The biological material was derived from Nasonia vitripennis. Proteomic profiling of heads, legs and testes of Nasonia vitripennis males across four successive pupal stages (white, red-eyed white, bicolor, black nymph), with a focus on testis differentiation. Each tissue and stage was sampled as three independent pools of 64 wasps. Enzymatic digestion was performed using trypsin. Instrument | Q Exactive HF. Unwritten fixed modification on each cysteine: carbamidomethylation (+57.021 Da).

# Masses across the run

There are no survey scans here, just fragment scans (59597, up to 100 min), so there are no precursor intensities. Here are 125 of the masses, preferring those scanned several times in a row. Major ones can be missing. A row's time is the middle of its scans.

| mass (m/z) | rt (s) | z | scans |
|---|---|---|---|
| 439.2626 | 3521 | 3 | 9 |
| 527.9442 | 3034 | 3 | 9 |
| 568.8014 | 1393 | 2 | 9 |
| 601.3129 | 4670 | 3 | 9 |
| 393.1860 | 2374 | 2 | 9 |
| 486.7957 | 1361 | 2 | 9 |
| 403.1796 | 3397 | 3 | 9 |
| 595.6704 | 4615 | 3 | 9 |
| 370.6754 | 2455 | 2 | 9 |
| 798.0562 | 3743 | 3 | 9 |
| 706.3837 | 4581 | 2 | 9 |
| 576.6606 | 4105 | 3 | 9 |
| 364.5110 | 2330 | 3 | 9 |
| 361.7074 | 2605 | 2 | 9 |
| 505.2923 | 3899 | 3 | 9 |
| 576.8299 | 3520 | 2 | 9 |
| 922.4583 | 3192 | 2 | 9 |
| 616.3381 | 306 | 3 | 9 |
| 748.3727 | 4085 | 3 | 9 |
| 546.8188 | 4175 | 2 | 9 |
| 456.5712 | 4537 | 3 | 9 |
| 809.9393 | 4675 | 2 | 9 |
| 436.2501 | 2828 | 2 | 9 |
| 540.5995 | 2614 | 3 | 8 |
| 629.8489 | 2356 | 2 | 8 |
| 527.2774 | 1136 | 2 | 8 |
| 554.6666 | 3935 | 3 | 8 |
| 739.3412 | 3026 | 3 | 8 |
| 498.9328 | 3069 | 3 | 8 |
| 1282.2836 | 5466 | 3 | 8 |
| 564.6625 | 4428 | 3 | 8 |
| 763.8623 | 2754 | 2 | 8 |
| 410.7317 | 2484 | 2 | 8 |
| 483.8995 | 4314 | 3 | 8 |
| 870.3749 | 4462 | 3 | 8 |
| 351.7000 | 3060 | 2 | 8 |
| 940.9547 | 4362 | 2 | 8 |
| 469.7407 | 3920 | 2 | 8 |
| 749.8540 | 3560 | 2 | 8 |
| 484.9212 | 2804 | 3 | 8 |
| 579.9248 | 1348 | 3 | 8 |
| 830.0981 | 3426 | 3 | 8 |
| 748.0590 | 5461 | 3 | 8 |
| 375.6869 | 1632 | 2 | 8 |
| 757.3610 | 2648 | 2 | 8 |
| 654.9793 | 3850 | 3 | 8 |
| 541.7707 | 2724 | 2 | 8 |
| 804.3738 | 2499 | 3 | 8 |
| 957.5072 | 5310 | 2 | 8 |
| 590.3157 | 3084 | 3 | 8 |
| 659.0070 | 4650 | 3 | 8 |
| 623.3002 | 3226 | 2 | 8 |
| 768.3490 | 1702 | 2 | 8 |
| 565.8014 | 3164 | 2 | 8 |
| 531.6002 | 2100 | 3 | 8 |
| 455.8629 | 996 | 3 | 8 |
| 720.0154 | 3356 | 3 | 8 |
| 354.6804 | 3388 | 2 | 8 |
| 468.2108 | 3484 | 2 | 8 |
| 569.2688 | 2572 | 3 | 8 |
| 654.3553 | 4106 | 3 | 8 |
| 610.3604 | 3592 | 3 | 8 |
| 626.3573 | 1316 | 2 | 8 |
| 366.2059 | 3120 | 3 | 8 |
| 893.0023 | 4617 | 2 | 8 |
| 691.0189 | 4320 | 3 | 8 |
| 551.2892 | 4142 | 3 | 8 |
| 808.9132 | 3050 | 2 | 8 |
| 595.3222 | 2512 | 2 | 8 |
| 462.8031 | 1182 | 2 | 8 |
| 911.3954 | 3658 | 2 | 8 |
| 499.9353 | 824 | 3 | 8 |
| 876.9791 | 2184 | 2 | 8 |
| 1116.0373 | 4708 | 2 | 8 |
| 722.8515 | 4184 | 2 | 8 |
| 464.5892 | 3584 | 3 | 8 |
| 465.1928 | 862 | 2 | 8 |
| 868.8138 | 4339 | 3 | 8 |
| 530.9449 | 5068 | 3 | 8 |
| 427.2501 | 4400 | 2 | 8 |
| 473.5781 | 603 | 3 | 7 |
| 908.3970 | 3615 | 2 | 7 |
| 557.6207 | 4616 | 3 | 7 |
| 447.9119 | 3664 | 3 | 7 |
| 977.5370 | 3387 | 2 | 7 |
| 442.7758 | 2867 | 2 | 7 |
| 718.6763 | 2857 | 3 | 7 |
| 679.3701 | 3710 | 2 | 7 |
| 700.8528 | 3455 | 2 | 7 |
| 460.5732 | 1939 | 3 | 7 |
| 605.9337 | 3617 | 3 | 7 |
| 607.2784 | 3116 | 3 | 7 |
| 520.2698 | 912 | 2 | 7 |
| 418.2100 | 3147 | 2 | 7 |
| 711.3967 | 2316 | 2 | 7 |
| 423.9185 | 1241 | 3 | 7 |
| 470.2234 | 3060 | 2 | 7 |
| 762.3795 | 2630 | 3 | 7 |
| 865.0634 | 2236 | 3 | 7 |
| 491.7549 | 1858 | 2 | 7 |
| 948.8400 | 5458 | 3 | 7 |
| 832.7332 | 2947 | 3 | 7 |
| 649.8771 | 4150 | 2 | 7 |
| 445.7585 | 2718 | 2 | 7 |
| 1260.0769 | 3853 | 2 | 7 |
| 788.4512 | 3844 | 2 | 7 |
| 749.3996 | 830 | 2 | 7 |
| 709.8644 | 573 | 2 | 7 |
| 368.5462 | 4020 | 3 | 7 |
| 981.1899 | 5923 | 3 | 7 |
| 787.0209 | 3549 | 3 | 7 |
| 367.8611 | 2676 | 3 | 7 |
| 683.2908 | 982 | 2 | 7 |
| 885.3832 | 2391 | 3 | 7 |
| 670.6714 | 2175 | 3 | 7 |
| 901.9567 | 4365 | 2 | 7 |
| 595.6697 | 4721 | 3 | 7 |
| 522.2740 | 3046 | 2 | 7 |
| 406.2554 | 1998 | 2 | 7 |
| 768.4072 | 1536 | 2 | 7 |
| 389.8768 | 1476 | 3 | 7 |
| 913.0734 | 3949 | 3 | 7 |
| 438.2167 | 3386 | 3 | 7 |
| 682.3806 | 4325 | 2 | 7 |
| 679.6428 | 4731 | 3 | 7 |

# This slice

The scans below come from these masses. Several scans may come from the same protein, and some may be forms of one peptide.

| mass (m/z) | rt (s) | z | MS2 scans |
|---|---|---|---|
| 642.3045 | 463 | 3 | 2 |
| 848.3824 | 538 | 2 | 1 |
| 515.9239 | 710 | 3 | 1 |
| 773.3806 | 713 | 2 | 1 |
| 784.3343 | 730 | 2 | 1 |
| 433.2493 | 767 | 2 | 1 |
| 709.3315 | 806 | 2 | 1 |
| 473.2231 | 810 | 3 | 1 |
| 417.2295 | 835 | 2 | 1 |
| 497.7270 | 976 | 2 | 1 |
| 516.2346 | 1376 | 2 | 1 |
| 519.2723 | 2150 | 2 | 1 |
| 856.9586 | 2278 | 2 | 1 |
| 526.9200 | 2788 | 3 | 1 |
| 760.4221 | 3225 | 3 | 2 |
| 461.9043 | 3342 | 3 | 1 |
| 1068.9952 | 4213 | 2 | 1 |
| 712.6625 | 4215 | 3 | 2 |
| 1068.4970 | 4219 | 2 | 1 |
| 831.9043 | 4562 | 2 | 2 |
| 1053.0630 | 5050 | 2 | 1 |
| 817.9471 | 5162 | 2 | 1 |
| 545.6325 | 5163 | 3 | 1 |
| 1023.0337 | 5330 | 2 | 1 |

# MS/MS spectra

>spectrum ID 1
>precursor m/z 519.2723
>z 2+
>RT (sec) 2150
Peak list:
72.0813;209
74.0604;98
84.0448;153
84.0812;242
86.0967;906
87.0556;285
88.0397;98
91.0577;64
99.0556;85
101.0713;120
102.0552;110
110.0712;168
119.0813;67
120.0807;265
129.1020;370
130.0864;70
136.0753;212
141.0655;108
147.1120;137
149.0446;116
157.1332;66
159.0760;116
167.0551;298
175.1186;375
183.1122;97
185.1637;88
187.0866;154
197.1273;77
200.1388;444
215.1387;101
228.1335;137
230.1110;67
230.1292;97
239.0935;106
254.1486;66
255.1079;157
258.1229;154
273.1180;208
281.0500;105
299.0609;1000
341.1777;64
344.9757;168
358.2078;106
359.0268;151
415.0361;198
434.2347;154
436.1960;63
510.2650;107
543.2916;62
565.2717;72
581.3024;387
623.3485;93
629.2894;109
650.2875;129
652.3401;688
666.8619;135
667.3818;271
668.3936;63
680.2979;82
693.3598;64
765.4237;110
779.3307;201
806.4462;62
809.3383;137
ID: GTNIAFSATR
Est. probability: 0.99
Source protein: PBZ-type domain-containing protein (A0A7M7LJQ6)
What each peak is: 86.0967: immonium L/I; 652.3401: y6; 581.3024: y5; 175.1186: y1; 87.0556: immonium N; 120.0807: immonium F; 273.1180: b3; 255.1079: b3-H2O; 434.2347: y4; 159.0760: b2; 765.4237: y7; 141.0655: b2-H2O; 510.2650: parent-H2O 2+; 74.0604: immonium T

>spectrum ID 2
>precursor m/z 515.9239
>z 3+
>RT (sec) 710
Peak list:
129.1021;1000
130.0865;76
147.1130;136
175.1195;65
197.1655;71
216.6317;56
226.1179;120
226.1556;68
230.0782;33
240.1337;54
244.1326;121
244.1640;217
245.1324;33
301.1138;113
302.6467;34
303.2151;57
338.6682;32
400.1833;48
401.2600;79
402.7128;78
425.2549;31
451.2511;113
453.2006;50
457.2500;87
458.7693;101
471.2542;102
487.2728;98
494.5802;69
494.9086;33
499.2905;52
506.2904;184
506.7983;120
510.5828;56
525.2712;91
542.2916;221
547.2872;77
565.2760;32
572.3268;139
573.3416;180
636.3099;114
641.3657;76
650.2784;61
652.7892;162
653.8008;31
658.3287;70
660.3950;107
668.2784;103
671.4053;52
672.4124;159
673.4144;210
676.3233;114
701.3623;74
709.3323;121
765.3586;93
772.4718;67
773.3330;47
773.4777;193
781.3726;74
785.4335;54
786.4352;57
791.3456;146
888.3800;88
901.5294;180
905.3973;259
ID: KINDAVNDEDREK
Est. probability: 0.99
Source protein: PBZ-type domain-containing protein (A0A7M7LJQ6)
What each peak is: 129.1021: y1-H2O; 905.3973: y7; 542.2916: b5; 652.7892: y11 2+; 791.3456: y6; 147.1130: y1; 709.3323: y12 2+; 676.3233: y5; 301.1138: internal NDA; 471.2542: b4; 525.2712: b5-NH3; 888.3800: y7-NH3; 547.2872: y4; 130.0865: y1-NH3; 641.3657: b6; 216.6317: y3 2+; 453.2006: y7 2+; 400.1833: internal NDAV; 773.3330: y6-H2O; 338.6682: y5 2+
Another precursor seems to contribute: YRGM[+15.9949]GSIEAM[+15.9949]DRK, charge 3, m/z 515.91; its peaks: 303.2151: y2; 565.2760: y4; 636.3099: y5; 668.2784: b6; 765.3586: y6

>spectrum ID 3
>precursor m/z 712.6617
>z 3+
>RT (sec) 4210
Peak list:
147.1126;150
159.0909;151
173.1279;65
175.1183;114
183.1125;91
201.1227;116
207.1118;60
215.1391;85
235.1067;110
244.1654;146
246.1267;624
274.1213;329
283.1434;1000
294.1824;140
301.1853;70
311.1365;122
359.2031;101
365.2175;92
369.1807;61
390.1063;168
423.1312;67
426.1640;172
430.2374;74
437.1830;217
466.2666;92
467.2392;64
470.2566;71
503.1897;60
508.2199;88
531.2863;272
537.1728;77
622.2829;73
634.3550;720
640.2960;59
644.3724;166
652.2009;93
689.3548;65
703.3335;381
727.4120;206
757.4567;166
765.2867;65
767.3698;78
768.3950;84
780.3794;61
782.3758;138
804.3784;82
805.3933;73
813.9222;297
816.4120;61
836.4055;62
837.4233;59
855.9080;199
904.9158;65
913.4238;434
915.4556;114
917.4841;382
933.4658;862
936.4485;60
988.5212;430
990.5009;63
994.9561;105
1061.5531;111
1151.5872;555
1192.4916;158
ID: FYDFCNDLKPSDPATAFK
Est. probability: 0.99
Source protein: PBZ-type domain-containing protein (A0A7M7LJQ6)
What each peak is: 283.1434: a2; 933.4658: y9; 634.3550: y6; 913.4238: y16 2+; 531.2863: y10 2+; 855.9080: y15 2+; 426.1640: b3; 390.1063: internal CND; 147.1126: y1; 294.1824: y2; 782.3758: y14 2+; 311.1365: b2; 915.4556: y9-H2O; 1061.5531: y10; 994.9561: y17 2+; 365.2175: y3; 466.2666: y4; 183.1125: y3 2+; 537.1728: internal DFCN; 423.1312: internal DFC; 904.9158: y16-NH3 2+; 467.2392: y9 2+; 836.4055: y8; 503.1897: internal CNDL
Another precursor seems to contribute: CLYACLLTASPR, charge 2, m/z 712.86; its peaks: 175.1183: y1; 274.1213: b2; 359.2031: y3; 430.2374: y4; 437.1830: b3; 508.2199: b4; 644.3724: y6; 757.4567: y7; 917.4841: y8; 988.5212: y9; 1151.5872: y10

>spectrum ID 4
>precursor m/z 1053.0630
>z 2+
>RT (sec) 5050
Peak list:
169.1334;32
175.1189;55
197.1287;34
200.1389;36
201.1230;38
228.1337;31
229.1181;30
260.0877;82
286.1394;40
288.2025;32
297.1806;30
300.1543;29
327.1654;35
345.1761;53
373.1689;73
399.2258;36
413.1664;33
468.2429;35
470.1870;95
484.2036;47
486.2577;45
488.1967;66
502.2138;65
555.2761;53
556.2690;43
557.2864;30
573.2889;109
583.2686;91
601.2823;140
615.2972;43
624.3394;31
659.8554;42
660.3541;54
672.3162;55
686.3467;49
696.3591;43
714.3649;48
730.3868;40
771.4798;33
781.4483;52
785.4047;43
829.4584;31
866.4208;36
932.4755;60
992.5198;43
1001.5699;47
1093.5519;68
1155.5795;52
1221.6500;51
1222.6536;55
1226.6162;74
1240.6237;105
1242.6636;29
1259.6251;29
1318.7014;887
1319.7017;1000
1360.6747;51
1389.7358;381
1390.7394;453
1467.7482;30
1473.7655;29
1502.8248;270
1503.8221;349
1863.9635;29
ID: IKPVAENIFGAVANYLEEK
Est. probability: 0.65
Also possible: LNDFLITDNKWNWRLR with an M+1 precursor (confidence 0.05)
The evidence is split between these peptides.
Source protein: PBZ-type domain-containing protein (A0A7M7LJQ6), if the peptide is right
What each peak is, assuming the first: 1240.6237: y11; 1093.5519: y10; 932.4755: y17 2+; 866.4208: y7; 1467.7482: y13; 1863.9635: y17
Another precursor seems to contribute: EVSDGIIAPGYTEEALAVLR, charge 2, m/z 1052.05; its peaks: 175.1189: y1; 229.1181: b2; 288.2025: y2; 488.1967: b5; 601.2823: b6; 714.3649: b7; 785.4047: b8; 1221.6500: y11; 1318.7014: y12; 1389.7358: y13; 1502.8248: y14

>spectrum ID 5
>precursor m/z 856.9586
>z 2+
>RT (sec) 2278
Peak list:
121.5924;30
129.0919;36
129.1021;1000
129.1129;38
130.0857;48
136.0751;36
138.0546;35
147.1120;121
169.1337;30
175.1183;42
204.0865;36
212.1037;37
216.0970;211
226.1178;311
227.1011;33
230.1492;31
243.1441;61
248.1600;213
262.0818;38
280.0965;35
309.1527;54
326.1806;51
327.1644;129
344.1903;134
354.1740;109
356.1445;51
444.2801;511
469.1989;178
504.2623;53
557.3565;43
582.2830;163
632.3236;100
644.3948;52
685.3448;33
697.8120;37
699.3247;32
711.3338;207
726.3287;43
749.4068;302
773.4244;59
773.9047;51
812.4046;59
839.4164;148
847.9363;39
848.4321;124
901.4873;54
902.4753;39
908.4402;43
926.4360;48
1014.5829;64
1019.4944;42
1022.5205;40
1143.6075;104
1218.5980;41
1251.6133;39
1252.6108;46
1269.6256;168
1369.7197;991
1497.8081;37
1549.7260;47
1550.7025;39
ID: TNKPEEIQESLPVTK
Est. probability: 0.99
Source protein: PBZ-type domain-containing protein (A0A7M7LJQ6)
What each peak is: 129.1021: y1-H2O; 1369.7197: y12; 444.2801: y4; 749.4068: y13 2+; 248.1600: y2; 216.0970: b2; 1269.6256: b11; 344.1903: b3; 327.1644: b3-NH3; 848.4321: parent-NH3 2+; 147.1120: y1; 1143.6075: y10; 1014.5829: y9; 243.1441: internal NK; 773.4244: y7; 812.4046: b7; 901.4873: y8; 644.3948: y6; 356.1445: internal PEE; 326.1806: b3-H2O; 130.0857: y1-NH3; 1252.6108: b11-NH3; 557.3565: y5; 726.3287: internal PEEIQE; 847.9363: parent-H2O 2+; 1251.6133: b11-H2O; 1497.8081: y13; 227.1011: internal PE; 699.3247: b6; 230.1492: y2-H2O

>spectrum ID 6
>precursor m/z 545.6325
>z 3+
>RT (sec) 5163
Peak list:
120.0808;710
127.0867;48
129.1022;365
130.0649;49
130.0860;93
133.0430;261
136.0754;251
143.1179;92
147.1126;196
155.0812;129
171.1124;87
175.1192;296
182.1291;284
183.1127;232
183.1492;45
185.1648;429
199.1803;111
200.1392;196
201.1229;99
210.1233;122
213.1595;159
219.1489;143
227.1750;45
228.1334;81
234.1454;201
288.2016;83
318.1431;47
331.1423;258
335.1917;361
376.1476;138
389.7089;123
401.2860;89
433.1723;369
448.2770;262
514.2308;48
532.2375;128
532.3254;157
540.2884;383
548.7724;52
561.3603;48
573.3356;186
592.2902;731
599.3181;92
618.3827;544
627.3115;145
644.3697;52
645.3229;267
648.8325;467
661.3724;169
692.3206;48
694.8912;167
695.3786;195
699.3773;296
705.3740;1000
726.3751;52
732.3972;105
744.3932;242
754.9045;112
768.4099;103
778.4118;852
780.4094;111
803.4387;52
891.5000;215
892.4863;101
ID: LVGPYDVLCGLITSK
Est. probability: 0.99
Source protein: PBZ-type domain-containing protein (A0A7M7LJQ6)
What each peak is: 778.4118: y7; 618.3827: y6; 185.1648: a2; 433.1723: internal GPYD; 129.1022: y1-H2O; 335.1917: y3; 645.3229: b6; 448.2770: y4; 133.0430: immonium C(cam); 331.1423: internal LCG; 136.0754: immonium Y; 744.3932: b7; 891.5000: y8; 234.1454: y2; 147.1126: y1; 213.1595: b2; 627.3115: b6-H2O; 376.1476: internal PYD; 389.7089: y7 2+; 130.0860: y1-NH3; 726.3751: b7-H2O; 561.3603: y5; 318.1431: internal GPY

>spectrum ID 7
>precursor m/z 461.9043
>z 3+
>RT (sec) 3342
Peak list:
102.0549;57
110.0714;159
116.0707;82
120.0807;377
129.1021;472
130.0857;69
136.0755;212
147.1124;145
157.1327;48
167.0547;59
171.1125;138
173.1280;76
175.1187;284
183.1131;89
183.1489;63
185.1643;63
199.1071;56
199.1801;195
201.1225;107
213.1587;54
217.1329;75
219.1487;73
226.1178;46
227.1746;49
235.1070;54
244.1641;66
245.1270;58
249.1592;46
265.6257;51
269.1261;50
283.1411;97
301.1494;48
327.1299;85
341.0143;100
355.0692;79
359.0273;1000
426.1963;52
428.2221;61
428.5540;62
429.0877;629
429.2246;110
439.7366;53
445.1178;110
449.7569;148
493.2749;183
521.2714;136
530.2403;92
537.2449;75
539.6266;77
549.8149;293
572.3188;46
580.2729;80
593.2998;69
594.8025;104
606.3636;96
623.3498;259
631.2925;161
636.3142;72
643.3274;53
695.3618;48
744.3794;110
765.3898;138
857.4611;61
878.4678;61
ID: TPGGDVLLTHW[+31.9898]R
Est. probability: 0.40
Source protein: PBZ-type domain-containing protein (A0A7M7LJQ6), if the peptide is right
What each peak is: 175.1187: y1; 631.2925: y4; 110.0714: immonium H; 171.1125: a2; 744.3794: y5; 530.2403: y3; 593.2998: y10 2+; 428.5540: y11 3+ isotope; 857.4611: y6; 428.2221: y11 3+; 199.1071: b2; 265.6257: y3 2+

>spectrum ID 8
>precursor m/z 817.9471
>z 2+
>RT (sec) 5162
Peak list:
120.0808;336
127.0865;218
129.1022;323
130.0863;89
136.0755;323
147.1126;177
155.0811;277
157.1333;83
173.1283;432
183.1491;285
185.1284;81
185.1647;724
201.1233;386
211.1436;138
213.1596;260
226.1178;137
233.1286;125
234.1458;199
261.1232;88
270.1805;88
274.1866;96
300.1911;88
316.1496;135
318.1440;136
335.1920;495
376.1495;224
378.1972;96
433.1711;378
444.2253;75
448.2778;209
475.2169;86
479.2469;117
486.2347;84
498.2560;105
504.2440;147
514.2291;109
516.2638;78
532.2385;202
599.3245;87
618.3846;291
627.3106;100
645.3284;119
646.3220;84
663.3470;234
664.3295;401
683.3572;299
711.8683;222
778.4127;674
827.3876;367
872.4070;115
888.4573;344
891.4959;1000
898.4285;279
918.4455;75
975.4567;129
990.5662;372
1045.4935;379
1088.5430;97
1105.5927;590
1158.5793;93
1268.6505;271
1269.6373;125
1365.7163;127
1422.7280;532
The same neutral mass as scan 6, at another charge and at about the same time. The peaks in common include that scan's b6, y1, y2, y3, y4, y6, y7 and y8.
ID: LVGPYDVLCGLITSK
Est. probability: 0.99
Source protein: PBZ-type domain-containing protein (A0A7M7LJQ6)
What each peak is: 891.4959: y8; 185.1647: a2; 778.4127: y7; 1105.5927: y10; 1422.7280: y13; 335.1920: y3; 433.1711: internal GPYD; 990.5662: y9; 129.1022: y1-H2O; 136.0755: immonium Y; 683.3572: y12 2+; 618.3846: y6; 155.0811: internal GP; 1268.6505: y11; 213.1596: b2; 376.1495: internal PYD; 711.8683: y13 2+; 127.0865: internal GP-CO; 448.2778: y4; 234.1458: y2; 147.1126: y1; 318.1440: internal GPY; 1365.7163: y12; 233.1286: internal PY-CO; 645.3284: b6; 627.3106: b6-H2O; 130.0863: y1-NH3; 261.1232: internal PY; 270.1805: b3; 475.2169: internal PYDV; 444.2253: internal LCGL

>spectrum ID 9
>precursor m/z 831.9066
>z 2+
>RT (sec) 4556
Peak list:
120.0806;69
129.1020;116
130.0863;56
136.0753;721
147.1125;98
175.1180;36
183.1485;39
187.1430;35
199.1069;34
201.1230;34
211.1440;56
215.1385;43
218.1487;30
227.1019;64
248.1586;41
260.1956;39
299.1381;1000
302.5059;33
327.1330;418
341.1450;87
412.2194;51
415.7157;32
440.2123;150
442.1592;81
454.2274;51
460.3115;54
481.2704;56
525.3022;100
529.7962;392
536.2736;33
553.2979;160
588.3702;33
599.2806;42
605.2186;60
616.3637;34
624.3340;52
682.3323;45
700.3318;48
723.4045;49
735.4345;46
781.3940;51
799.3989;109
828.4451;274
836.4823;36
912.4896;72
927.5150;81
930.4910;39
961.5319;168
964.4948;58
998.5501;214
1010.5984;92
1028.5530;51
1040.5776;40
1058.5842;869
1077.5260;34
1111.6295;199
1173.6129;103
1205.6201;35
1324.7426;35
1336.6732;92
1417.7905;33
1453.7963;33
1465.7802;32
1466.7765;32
ID: YYYDPPEFQTVLK
Est. probability: 0.99
Source protein: PBZ-type domain-containing protein (A0A7M7LJQ6)
What each peak is: 299.1381: a2; 1058.5842: y9; 136.0753: immonium Y; 327.1330: b2; 529.7962: y9 2+; 961.5319: y8; 129.1020: y1-H2O; 1173.6129: y10; 147.1125: y1; 1336.6732: y11; 442.1592: internal YYD; 120.0806: immonium F; 227.1019: internal PE; 605.2186: b4; 130.0863: y1-NH3; 481.2704: y8 2+; 460.3115: y4; 700.3318: internal PPEFQT; 735.4345: y6; 599.2806: internal PPEFQ; 1040.5776: y9-H2O; 260.1956: y2; 199.1069: internal PE-CO; 201.1230: internal TV; 588.3702: y5
Another precursor seems to contribute: IPENVIAVPDVVEAAK, charge 2, m/z 832.47; its peaks: 211.1440: b2; 218.1487: y2; 454.2274: b4; 553.2979: b5; 616.3637: y6; 828.4451: y8; 836.4823: b8; 927.5150: y9; 998.5501: y10; 1111.6295: y11; 1324.7426: y13

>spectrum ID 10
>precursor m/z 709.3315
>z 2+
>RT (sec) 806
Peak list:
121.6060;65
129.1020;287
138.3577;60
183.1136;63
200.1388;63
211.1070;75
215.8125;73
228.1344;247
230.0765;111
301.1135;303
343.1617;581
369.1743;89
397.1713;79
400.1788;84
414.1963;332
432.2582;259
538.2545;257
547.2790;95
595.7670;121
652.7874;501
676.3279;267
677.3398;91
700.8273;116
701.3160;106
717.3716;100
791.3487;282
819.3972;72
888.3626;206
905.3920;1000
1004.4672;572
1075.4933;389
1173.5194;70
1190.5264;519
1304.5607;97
Relative to scan 2, this peptide measures about 128.10 Da lighter. The peaks in common include scan 2's y4, y5, y6, y7 and y11 2+. Moved by the same mass: that scan's b4 to 343.1617 (b3 here), b5 to 414.1963 (b4 here).
ID: INDAVNDEDREK
Est. probability: 0.99
Source protein: PBZ-type domain-containing protein (A0A7M7LJQ6)
What each peak is: 905.3920: y7; 343.1617: b3; 1004.4672: y8; 1190.5264: y10; 652.7874: y11 2+; 1075.4933: y9; 414.1963: b4; 301.1135: internal NDA; 129.1020: y1-H2O; 791.3487: y6; 676.3279: y5; 432.2582: y3; 538.2545: y9 2+; 228.1344: b2; 888.3626: y7-NH3; 595.7670: y10 2+; 700.8273: parent-NH3 2+; 230.0765: internal ND; 1304.5607: y11; 547.2790: y4; 400.1788: internal NDAV; 397.1713: b4-NH3; 211.1070: b2-NH3; 1173.5194: y10-NH3; 200.1388: a2

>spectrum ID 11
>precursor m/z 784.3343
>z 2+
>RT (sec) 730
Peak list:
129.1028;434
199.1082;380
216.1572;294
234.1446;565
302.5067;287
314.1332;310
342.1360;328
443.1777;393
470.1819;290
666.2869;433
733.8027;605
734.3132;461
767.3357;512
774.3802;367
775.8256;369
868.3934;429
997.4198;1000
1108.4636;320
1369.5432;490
ID: TPDEQETTSTDESK
Est. probability: 0.99
Source protein: PBZ-type domain-containing protein (A0A7M7LJQ6)
What each peak is: 997.4198: y9; 733.8027: y13 2+; 234.1446: y2; 767.3357: y7; 1369.5432: y12; 129.1028: y1-H2O; 666.2869: y6; 868.3934: y8; 443.1777: b4; 199.1082: b2; 775.8256: parent-NH3 2+; 1108.4636: y10-NH3; 314.1332: b3; 470.1819: internal PDEQ

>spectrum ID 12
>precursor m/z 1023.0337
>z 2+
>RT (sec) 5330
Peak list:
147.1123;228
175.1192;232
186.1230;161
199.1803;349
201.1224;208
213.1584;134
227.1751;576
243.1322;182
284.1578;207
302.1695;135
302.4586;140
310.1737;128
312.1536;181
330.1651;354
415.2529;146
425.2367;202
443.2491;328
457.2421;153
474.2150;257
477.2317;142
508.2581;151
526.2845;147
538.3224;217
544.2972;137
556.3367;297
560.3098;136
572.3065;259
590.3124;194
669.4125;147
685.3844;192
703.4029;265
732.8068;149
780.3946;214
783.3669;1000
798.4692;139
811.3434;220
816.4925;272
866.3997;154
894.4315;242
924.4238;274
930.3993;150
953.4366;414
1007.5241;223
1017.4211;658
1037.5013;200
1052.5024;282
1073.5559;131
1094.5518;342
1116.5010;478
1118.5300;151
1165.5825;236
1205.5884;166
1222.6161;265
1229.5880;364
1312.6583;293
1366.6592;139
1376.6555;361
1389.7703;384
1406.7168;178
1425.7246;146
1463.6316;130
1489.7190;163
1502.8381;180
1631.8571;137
ID: LLISELFLVSM[+15.9949]PNDFYK
Est. probability: 0.99
Source protein: PBZ-type domain-containing protein (A0A7M7LJQ6)
What each peak is: 783.3669: y6; 1017.4211: y8; 227.1751: b2; 1116.5010: y9; 953.4366: y8-CH4SO; 1229.5880: y10; 1376.6555: y11; 330.1651: internal ISE; 199.1803: a2; 443.2491: internal LISE; 556.3367: b5; 1312.6583: y11-CH4SO; 1052.5024: y9-CH4SO; 816.4925: b7; 1165.5825: y10-CH4SO; 147.1123: y1; 538.3224: b5-H2O; 312.1536: internal ISE-H2O; 1489.7190: y12; 866.3997: y7-CH4SO; 457.2421: y3; 930.3993: y7; 669.4125: b6; 477.2317: internal SELF; 798.4692: b7-H2O; 310.1737: y2

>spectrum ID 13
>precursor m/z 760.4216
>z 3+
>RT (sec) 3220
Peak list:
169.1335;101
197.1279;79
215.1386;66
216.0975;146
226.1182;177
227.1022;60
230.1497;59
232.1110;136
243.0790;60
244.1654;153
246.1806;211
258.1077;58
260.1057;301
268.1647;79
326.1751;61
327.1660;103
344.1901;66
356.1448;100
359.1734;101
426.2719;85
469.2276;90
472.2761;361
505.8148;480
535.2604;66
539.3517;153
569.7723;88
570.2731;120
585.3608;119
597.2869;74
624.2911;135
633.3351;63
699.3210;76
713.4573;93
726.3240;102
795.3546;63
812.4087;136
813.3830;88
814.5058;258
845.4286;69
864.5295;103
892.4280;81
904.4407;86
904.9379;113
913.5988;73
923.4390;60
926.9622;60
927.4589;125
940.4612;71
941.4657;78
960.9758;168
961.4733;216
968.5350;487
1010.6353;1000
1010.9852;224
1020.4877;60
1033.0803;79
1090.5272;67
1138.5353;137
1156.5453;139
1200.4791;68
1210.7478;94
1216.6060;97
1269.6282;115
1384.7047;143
Against scan 5, this peptide measures about 566.34 Da heavier. Shared peaks include that scan's b2, b3, b6, b7 and b11. Shifted by that mass: that scan's y1 to 713.4573 (y6 here), y2 to 814.5058 (y7 here), y4 to 1010.6353 (y9 here), y6 to 1210.7478 (y11 here).
ID: TNKPEEIQESLPVTKLPEVK
Est. probability: 0.99
Source protein: PBZ-type domain-containing protein (A0A7M7LJQ6)
What each peak is: 1010.6353: y9; 968.5350: y17 2+; 505.8148: y9 2+; 472.2761: y4; 814.5058: y7; 246.1806: y2; 539.3517: internal PVTKL; 216.0975: b2; 1156.5453: b10; 1138.5353: b10-H2O; 812.4087: b7; 570.2731: b10-H2O 2+ isotope; 585.3608: y5; 1269.6282: b11; 327.1660: b3-NH3; 726.3240: internal PEEIQE; 169.1335: internal PV-CO; 356.1448: internal PEE; 1210.7478: y11; 713.4573: y6; 469.2276: internal PEEI; 569.7723: b10-H2O 2+; 426.2719: internal PVTK; 197.1279: internal PV; 941.4657: b8 isotope; 699.3210: b6; 597.2869: internal PEEIQ; 940.4612: b8; 535.2604: b9 2+; 344.1901: b3; 227.1022: internal PE; 923.4390: b8-NH3; 230.1497: internal TK; 258.1077: internal QE

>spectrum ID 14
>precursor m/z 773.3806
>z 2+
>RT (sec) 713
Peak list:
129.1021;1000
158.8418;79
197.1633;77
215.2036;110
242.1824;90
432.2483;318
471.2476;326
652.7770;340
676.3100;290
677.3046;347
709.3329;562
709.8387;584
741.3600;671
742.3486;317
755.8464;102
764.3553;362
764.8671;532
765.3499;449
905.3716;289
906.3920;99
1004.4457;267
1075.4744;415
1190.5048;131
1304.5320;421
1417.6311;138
Same neutral mass as scan 2, at another charge and at about the same time. Recurring here: scan 2's b4, y5 and y11 2+.
ID: KINDAVNDEDREK
Est. probability: 0.99
Source protein: PBZ-type domain-containing protein (A0A7M7LJQ6)
What each peak is: 1075.4744: y9; 764.3553: parent-H2O 2+; 652.7770: y11 2+; 471.2476: b4; 432.2483: y3; 676.3100: y5; 905.3716: y7; 1004.4457: y8; 1417.6311: y12; 1190.5048: y10; 242.1824: b2

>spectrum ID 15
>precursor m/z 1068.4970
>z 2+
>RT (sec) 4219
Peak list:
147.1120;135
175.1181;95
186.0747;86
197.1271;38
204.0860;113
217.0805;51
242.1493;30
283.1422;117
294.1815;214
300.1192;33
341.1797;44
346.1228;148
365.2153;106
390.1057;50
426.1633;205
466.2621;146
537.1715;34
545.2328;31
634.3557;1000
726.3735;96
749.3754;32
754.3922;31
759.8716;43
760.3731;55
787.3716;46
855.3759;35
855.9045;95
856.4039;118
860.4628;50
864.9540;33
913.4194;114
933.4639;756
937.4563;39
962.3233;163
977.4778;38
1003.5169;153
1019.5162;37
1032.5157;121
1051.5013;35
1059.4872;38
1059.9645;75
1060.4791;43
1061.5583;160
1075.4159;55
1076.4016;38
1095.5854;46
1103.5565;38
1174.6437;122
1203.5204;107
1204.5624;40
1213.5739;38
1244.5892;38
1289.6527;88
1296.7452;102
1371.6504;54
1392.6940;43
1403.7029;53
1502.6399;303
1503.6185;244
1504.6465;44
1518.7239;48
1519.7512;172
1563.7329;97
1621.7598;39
The same neutral mass as scan 3, in a different charge state and at about the same time. The peaks in common include that scan's y2, y3, y4, y6, y9, y10, y15 2+ and y16 2+.
ID: FYDFCNDLKPSDPATAFK
Est. probability: 0.90
Source protein: PBZ-type domain-containing protein (A0A7M7LJQ6)
What each peak is: 634.3557: y6; 933.4639: y9; 1502.6399: b12; 294.1815: y2; 426.1633: b3; 962.3233: b7; 1061.5583: y10; 466.2621: y4; 147.1120: y1; 1174.6437: y11; 856.4039: y15 2+ isotope; 283.1422: a2; 913.4194: y16 2+; 1203.5204: b9; 365.2153: y3; 1563.7329: y14; 855.9045: y15 2+; 1289.6527: y12; 1059.9645: parent-NH3 2+; 1075.4159: b8; 1403.7029: y13; 390.1057: internal CND; 341.1797: internal PATA; 1059.4872: parent-H2O 2+; 537.1715: internal DFCN; 300.1192: internal PSD; 749.3754: y7

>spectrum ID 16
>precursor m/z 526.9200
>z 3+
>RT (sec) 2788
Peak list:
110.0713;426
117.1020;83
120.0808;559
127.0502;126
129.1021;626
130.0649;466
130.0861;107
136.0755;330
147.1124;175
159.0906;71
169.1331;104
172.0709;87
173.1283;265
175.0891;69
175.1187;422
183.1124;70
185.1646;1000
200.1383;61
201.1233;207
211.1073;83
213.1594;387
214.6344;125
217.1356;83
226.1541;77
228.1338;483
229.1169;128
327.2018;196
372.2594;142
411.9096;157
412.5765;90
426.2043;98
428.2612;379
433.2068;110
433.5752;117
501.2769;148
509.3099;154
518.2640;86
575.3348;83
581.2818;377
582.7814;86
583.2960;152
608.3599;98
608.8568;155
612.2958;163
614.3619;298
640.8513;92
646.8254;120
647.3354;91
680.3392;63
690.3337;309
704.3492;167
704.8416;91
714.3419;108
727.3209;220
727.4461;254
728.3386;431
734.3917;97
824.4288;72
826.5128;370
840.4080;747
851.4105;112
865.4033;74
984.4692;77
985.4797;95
ID: GNDKEGLHFGYWR
Est. probability: 0.99
Source protein: PBZ-type domain-containing protein (A0A7M7LJQ6)
What each peak is: 120.0808: immonium F; 728.3386: y5; 110.0713: immonium H; 175.1187: y1; 581.2818: y4; 136.0755: immonium Y; 704.3492: y11 2+; 646.8254: y10 2+; 851.4105: b8; 433.2068: y6 2+; 714.3419: b7; 426.2043: b8 2+; 172.0709: b2; 518.2640: y8 2+; 582.7814: y9 2+; 865.4033: y6; 159.0906: immonium W
Another precursor seems to contribute: VQVIIATPGR, charge 2, m/z 527.32; its peaks: 228.1338: b2; 327.2018: b3; 501.2769: y5; 614.3619: y6; 727.4461: y7; 826.5128: y8

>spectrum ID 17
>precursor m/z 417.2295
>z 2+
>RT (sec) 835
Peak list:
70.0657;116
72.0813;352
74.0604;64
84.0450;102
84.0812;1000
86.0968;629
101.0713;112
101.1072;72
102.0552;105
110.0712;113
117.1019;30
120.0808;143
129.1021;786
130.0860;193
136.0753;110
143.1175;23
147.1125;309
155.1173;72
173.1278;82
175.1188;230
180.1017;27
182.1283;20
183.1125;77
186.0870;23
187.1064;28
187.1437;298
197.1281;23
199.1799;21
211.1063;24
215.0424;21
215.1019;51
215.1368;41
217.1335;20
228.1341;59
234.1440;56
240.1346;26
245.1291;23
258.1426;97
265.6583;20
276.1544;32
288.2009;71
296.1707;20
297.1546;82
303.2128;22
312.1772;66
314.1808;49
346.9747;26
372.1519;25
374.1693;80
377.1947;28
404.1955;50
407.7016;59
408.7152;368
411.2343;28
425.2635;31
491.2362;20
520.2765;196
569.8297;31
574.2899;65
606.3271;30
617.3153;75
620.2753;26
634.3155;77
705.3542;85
ID: KANPFEK
Est. probability: 0.99
Source protein: PBZ-type domain-containing protein (A0A7M7LJQ6)
What each peak is: 84.0812: immonium K-NH3; 129.1021: y1-H2O; 408.7152: parent-NH3 2+; 147.1125: y1; 520.2765: y4; 130.0860: y1-NH3; 120.0808: immonium F; 70.0657: immonium P; 102.0552: immonium E; 84.0450: immonium E-H2O; 258.1426: y2-H2O; 705.3542: y6; 297.1546: b3-NH3; 374.1693: internal PFE; 183.1125: b2-NH3; 634.3155: y5; 101.1072: a1; 314.1808: b3; 276.1544: y2; 411.2343: b4; 296.1707: b3-H2O; 182.1283: b2-H2O

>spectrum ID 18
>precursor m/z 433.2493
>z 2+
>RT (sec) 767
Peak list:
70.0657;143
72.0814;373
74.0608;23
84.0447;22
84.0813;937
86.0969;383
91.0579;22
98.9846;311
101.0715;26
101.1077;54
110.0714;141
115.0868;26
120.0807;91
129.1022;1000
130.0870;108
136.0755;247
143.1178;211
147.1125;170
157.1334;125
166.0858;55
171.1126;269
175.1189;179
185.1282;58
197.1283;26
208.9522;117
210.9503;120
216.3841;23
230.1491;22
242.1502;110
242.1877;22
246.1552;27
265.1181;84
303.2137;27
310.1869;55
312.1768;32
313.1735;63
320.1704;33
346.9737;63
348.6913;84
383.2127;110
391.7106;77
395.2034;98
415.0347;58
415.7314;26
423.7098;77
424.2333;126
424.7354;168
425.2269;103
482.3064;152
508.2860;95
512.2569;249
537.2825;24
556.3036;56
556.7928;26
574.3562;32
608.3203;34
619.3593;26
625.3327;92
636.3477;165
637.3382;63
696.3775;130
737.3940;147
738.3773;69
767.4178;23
ID: KTQLGYR
Est. probability: 0.99
Source protein: PBZ-type domain-containing protein (A0A7M7LJQ6)
What each peak is: 84.0813: immonium K-NH3; 86.0969: immonium L/I; 136.0755: immonium Y; 175.1189: y1; 424.7354: parent-NH3 2+; 636.3477: y5; 737.3940: y6; 395.2034: y3; 508.2860: y4; 101.1077: a1; 320.1704: y2-H2O; 101.0715: immonium Q; 74.0608: immonium T; 84.0447: immonium Q-NH3; 230.1491: b2

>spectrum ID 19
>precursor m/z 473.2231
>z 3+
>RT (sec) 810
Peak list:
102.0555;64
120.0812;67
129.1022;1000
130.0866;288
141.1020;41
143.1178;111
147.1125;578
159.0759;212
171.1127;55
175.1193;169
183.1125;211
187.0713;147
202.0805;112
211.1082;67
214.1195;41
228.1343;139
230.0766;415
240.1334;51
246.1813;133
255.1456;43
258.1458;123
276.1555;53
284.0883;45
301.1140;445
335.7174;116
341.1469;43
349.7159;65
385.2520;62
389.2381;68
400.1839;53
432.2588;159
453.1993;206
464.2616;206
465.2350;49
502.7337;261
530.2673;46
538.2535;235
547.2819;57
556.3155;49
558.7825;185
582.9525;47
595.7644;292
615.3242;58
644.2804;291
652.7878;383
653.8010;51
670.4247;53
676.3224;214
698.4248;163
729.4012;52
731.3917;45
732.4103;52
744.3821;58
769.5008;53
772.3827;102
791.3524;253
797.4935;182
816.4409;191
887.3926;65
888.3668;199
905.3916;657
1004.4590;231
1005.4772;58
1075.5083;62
Same neutral mass as scan 10, at another charge and at about the same time. Shared peaks include that scan's y5, y6, y7, y8, y9, y9 2+, y10 2+ and y11 2+.
ID: INDAVNDEDREK
Est. probability: 0.99
Source protein: PBZ-type domain-containing protein (A0A7M7LJQ6)
What each peak is: 129.1022: y1-H2O; 905.3916: y7; 147.1125: y1; 301.1140: internal NDA; 230.0766: internal ND; 652.7878: y11 2+; 595.7644: y10 2+; 644.2804: y11-NH3 2+; 130.0866: y1-NH3; 502.7337: y8 2+; 791.3524: y6; 538.2535: y9 2+; 1004.4590: y8; 676.3224: y5; 159.0759: internal DA-CO; 453.1993: y7 2+; 888.3668: y7-NH3; 432.2588: y3; 187.0713: internal DA; 228.1343: b2; 258.1458: y2-H2O; 202.0805: internal ND-CO; 143.1178: internal AV-CO; 211.1082: b2-NH3; 887.3926: y7-H2O; 102.0555: immonium E; 1075.5083: y9; 547.2819: y4; 171.1127: internal AV; 276.1555: y2; 400.1839: internal NDAV; 214.1195: internal VN

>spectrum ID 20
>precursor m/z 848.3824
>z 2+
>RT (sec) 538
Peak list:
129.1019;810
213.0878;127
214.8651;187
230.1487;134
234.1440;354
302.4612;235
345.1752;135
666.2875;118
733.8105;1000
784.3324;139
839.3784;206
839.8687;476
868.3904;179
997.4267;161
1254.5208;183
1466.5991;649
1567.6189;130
Against scan 11, this peptide measures about 128.10 Da heavier. Shared peaks include scan 11's y2, y6, y8, y9 and y13 2+.
ID: KTPDEQETTSTDESK
Est. probability: 0.99
Source protein: PBZ-type domain-containing protein (A0A7M7LJQ6)
What each peak is: 733.8105: y13 2+; 129.1019: y1-H2O; 1466.5991: y13; 839.8687: parent-NH3 2+; 234.1440: y2; 839.3784: parent-H2O 2+; 1254.5208: y11; 868.3904: y8; 997.4267: y9; 784.3324: y14 2+; 345.1752: y3-H2O; 230.1487: b2; 213.0878: internal PD; 666.2875: y6

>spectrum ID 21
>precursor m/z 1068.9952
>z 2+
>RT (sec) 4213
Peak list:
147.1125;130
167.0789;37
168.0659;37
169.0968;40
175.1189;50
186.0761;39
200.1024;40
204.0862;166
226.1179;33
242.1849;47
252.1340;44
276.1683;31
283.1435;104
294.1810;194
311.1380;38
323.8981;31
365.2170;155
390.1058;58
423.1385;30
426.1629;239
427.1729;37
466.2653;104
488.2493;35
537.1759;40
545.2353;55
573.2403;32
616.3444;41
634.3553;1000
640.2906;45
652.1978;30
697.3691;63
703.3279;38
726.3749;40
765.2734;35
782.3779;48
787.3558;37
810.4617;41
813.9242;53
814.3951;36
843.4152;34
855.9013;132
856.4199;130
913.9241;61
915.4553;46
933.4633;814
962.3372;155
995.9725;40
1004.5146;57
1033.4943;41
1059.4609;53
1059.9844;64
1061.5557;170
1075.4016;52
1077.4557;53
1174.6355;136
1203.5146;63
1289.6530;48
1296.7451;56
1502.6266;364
ID: FYDFCNDLKPSDPATAFK with an M+1 precursor
Est. probability: 0.99
Source protein: PBZ-type domain-containing protein (A0A7M7LJQ6)
What each peak is: 634.3553: y6; 933.4633: y9; 1502.6266: b12; 426.1629: b3; 294.1810: y2; 1061.5557: y10; 365.2170: y3; 962.3372: b7; 1174.6355: y11; 855.9013: y15 2+; 147.1125: y1; 466.2653: y4; 283.1435: a2; 1059.9844: parent-NH3 2+; 1203.5146: b9; 390.1058: internal CND; 545.2353: a4; 1075.4016: b8; 782.3779: y14 2+; 1289.6530: y12; 242.1849: internal LK; 915.4553: y9-H2O; 616.3444: y6-H2O; 537.1759: internal DFCN; 169.0968: internal PA; 311.1380: b2; 488.2493: internal PATAF; 573.2403: b4; 276.1683: y2-H2O

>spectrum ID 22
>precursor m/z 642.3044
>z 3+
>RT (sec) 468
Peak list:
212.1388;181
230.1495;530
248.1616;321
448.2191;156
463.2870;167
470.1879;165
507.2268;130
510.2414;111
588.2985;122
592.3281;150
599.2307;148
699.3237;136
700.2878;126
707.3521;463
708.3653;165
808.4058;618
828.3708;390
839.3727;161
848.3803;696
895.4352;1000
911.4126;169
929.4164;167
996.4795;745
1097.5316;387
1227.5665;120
Relative to scan 20, this peptide measures about 229.14 Da heavier. Shared peaks include that scan's b2. Shifted by that mass, divided by the ion's charge: scan 20's y2 to 463.2870 (y4 here), y6 to 895.4352 (y8 here), y8 to 1097.5316 (y10 here), y13 2+ to 848.3803 (y15 2+ here).
ID: KTPDEQETTSTDESKTK
Est. probability: 0.99
Source protein: PBZ-type domain-containing protein (A0A7M7LJQ6)
What each peak is: 895.4352: y8; 996.4795: y9; 848.3803: y15 2+; 808.4058: y7; 230.1495: b2; 707.3521: y6; 828.3708: b7; 1097.5316: y10; 248.1616: y2; 212.1388: b2-H2O; 911.4126: b8-H2O; 929.4164: b8; 463.2870: y4; 470.1879: internal PDEQ; 839.3727: b15 2+; 448.2191: y8 2+; 592.3281: y5; 599.2307: internal PDEQE; 699.3237: b6; 507.2268: b9-NH3 2+

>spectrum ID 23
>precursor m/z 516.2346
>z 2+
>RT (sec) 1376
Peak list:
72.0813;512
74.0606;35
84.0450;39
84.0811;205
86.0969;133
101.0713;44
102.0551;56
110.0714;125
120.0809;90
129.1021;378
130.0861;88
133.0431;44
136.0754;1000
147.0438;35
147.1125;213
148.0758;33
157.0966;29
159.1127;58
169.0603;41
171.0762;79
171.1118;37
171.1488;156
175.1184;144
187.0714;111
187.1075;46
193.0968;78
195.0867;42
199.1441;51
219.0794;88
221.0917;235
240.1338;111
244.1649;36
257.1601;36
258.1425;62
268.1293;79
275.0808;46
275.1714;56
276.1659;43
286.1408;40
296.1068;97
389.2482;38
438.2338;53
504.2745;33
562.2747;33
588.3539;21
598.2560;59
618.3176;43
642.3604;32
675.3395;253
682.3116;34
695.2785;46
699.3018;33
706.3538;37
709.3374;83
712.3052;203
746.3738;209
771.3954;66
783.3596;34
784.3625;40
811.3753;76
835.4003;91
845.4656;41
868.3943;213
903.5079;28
ID: YGVNCYQK
Est. probability: 0.99
Source protein: PBZ-type domain-containing protein (A0A7M7LJQ6)
What each peak is: 136.0754: immonium Y; 72.0813: immonium V; 129.1021: y1-H2O; 221.0917: b2; 147.1125: y1; 868.3943: y7; 84.0811: immonium K-NH3; 712.3052: y5; 130.0861: y1-NH3; 193.0968: a2; 811.3753: y6; 258.1425: y2-NH3; 275.1714: y2; 438.2338: y3; 695.2785: y5-NH3; 275.0808: internal NC; 133.0431: immonium C(cam); 101.0713: immonium Q; 84.0450: immonium Q-NH3; 257.1601: y2-H2O; 157.0966: internal GV
Another precursor seems to contribute: EGVAGNDITR, charge 2, m/z 516.26; its peaks: 175.1184: y1; 187.0714: b2; 276.1659: y2; 286.1408: b3; 389.2482: y3; 504.2745: y4; 618.3176: y5; 675.3395: y6; 746.3738: y7

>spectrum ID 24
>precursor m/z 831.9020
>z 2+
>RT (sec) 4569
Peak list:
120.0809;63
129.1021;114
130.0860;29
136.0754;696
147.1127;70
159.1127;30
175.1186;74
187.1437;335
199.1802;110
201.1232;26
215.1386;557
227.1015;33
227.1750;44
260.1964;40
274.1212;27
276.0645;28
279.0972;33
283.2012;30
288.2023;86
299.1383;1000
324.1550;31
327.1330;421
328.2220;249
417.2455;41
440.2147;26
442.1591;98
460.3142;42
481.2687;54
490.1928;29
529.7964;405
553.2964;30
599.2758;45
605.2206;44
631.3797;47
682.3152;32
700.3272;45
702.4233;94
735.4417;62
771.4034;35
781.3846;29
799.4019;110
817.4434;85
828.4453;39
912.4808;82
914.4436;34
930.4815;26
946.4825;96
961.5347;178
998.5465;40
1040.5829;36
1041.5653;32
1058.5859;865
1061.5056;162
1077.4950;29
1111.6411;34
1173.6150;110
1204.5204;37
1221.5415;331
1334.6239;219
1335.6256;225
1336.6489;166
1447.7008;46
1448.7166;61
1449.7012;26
Same precursor as scan 9 and at about the same time. The peaks in common include that scan's y2, y4, y6, y8, y8 2+, y9, y9 2+ and y10.
ID: YYYDPPEFQTVLK
Est. probability: 0.90
Source protein: PBZ-type domain-containing protein (A0A7M7LJQ6)
What each peak is: 299.1383: a2; 1058.5859: y9; 136.0754: immonium Y; 327.1330: b2; 529.7964: y9 2+; 961.5347: y8; 129.1021: y1-H2O; 1173.6150: y10; 442.1591: internal YYD; 147.1127: y1; 120.0809: immonium F; 735.4417: y6; 481.2687: y8 2+; 700.3272: internal PPEFQT; 605.2206: b4; 460.3142: y4; 260.1964: y2; 1040.5829: y9-H2O; 279.0972: internal YD; 227.1015: internal PE; 1041.5653: y9-NH3; 324.1550: internal PPE; 130.0860: y1-NH3; 490.1928: b3; 201.1232: internal TV
Another precursor seems to contribute: TLIICDEDATLELR, charge 2, m/z 831.42; its peaks: 175.1186: y1; 215.1386: b2; 288.2023: y2; 328.2220: b3; 417.2455: y3; 631.3797: y5; 817.4434: y7; 946.4825: y8; 1061.5056: y9; 1221.5415: y10; 1334.6239: y11; 1447.7008: y12

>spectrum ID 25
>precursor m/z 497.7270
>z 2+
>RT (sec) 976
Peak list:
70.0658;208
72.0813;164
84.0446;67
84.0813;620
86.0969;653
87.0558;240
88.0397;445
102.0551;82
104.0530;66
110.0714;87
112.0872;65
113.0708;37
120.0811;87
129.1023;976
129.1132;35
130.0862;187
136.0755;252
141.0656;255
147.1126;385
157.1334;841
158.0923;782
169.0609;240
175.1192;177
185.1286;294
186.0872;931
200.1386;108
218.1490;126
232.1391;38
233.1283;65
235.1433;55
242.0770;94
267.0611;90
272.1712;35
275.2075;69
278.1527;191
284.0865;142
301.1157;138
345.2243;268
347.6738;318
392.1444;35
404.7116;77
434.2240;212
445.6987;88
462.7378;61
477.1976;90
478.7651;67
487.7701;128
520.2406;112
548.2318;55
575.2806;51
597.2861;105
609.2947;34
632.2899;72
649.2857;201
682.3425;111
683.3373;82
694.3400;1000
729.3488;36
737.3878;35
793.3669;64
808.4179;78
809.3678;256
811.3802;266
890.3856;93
ID: NADPYSEAK
Est. probability: 0.99
Source protein: PBZ-type domain-containing protein (A0A7M7LJQ6)
What each peak is: 694.3400: y6; 129.1023: y1-H2O; 186.0872: b2; 158.0923: a2; 84.0813: immonium K-NH3; 88.0397: immonium D; 147.1126: y1; 347.6738: y6 2+; 809.3678: y7; 136.0755: immonium Y; 169.0609: b2-NH3; 87.0558: a1; 434.2240: y4; 70.0658: immonium P; 130.0862: y1-NH3; 284.0865: b3-NH3; 301.1157: b3; 218.1490: y2; 200.1386: y2-H2O; 597.2861: y5; 477.1976: internal PYSE; 102.0551: immonium E; 84.0446: immonium E-H2O; 548.2318: internal PYSEA

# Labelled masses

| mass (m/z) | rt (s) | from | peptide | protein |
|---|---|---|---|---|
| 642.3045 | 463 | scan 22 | KTPDEQETTSTDESKTK | PBZ-type domain-containing protein (A0A7M7LJQ6) |
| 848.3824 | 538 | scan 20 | KTPDEQETTSTDESK | PBZ-type domain-containing protein (A0A7M7LJQ6) |
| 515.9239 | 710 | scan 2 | KINDAVNDEDREK | PBZ-type domain-containing protein (A0A7M7LJQ6) |
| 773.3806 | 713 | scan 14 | KINDAVNDEDREK | PBZ-type domain-containing protein (A0A7M7LJQ6) |
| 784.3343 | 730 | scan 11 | TPDEQETTSTDESK | PBZ-type domain-containing protein (A0A7M7LJQ6) |
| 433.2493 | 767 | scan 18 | KTQLGYR | PBZ-type domain-containing protein (A0A7M7LJQ6) |
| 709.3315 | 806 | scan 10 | INDAVNDEDREK | PBZ-type domain-containing protein (A0A7M7LJQ6) |
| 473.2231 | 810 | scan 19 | INDAVNDEDREK | PBZ-type domain-containing protein (A0A7M7LJQ6) |
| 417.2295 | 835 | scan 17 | KANPFEK | PBZ-type domain-containing protein (A0A7M7LJQ6) |
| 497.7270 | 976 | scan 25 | NADPYSEAK | PBZ-type domain-containing protein (A0A7M7LJQ6) |
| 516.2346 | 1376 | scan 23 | YGVNCYQK | PBZ-type domain-containing protein (A0A7M7LJQ6) |
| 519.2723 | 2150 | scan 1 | GTNIAFSATR | PBZ-type domain-containing protein (A0A7M7LJQ6) |
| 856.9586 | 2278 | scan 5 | TNKPEEIQESLPVTK | PBZ-type domain-containing protein (A0A7M7LJQ6) |
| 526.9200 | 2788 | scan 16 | GNDKEGLHFGYWR | PBZ-type domain-containing protein (A0A7M7LJQ6) |
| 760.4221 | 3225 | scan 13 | TNKPEEIQESLPVTKLPEVK | PBZ-type domain-containing protein (A0A7M7LJQ6) |
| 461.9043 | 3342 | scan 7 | TPGGDVLLTHW[+31.9898]R (only a guess) | PBZ-type domain-containing protein (A0A7M7LJQ6), if the peptide is right |
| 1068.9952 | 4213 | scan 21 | FYDFCNDLKPSDPATAFK with an M+1 precursor | PBZ-type domain-containing protein (A0A7M7LJQ6) |
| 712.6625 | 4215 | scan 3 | FYDFCNDLKPSDPATAFK | PBZ-type domain-containing protein (A0A7M7LJQ6) |
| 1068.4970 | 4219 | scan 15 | FYDFCNDLKPSDPATAFK | PBZ-type domain-containing protein (A0A7M7LJQ6) |
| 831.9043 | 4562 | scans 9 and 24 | YYYDPPEFQTVLK | PBZ-type domain-containing protein (A0A7M7LJQ6) |
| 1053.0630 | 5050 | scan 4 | IKPVAENIFGAVANYLEEK (uncertain) | PBZ-type domain-containing protein (A0A7M7LJQ6), if the peptide is right |
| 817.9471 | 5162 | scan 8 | LVGPYDVLCGLITSK | PBZ-type domain-containing protein (A0A7M7LJQ6) |
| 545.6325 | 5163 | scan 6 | LVGPYDVLCGLITSK | PBZ-type domain-containing protein (A0A7M7LJQ6) |
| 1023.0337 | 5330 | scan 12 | LLISELFLVSM[+15.9949]PNDFYK | PBZ-type domain-containing protein (A0A7M7LJQ6) |

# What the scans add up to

- Scans 1, 2, 3, 5, 6, 8, 9, 10, 11, 12, 13, 14, 15, 16, 17, 18, 19, 20, 21, 22, 23, 24 and 25: 17 peptides of PBZ-type domain-containing protein (A0A7M7LJQ6). These scans cover residues 24-31, 62-78, 167-186, 199-242, 248-262, 275-300, 342-348, 400-406, 421-433 and 506-515 of its 521 residues. Scans 4 and 7 may belong here too.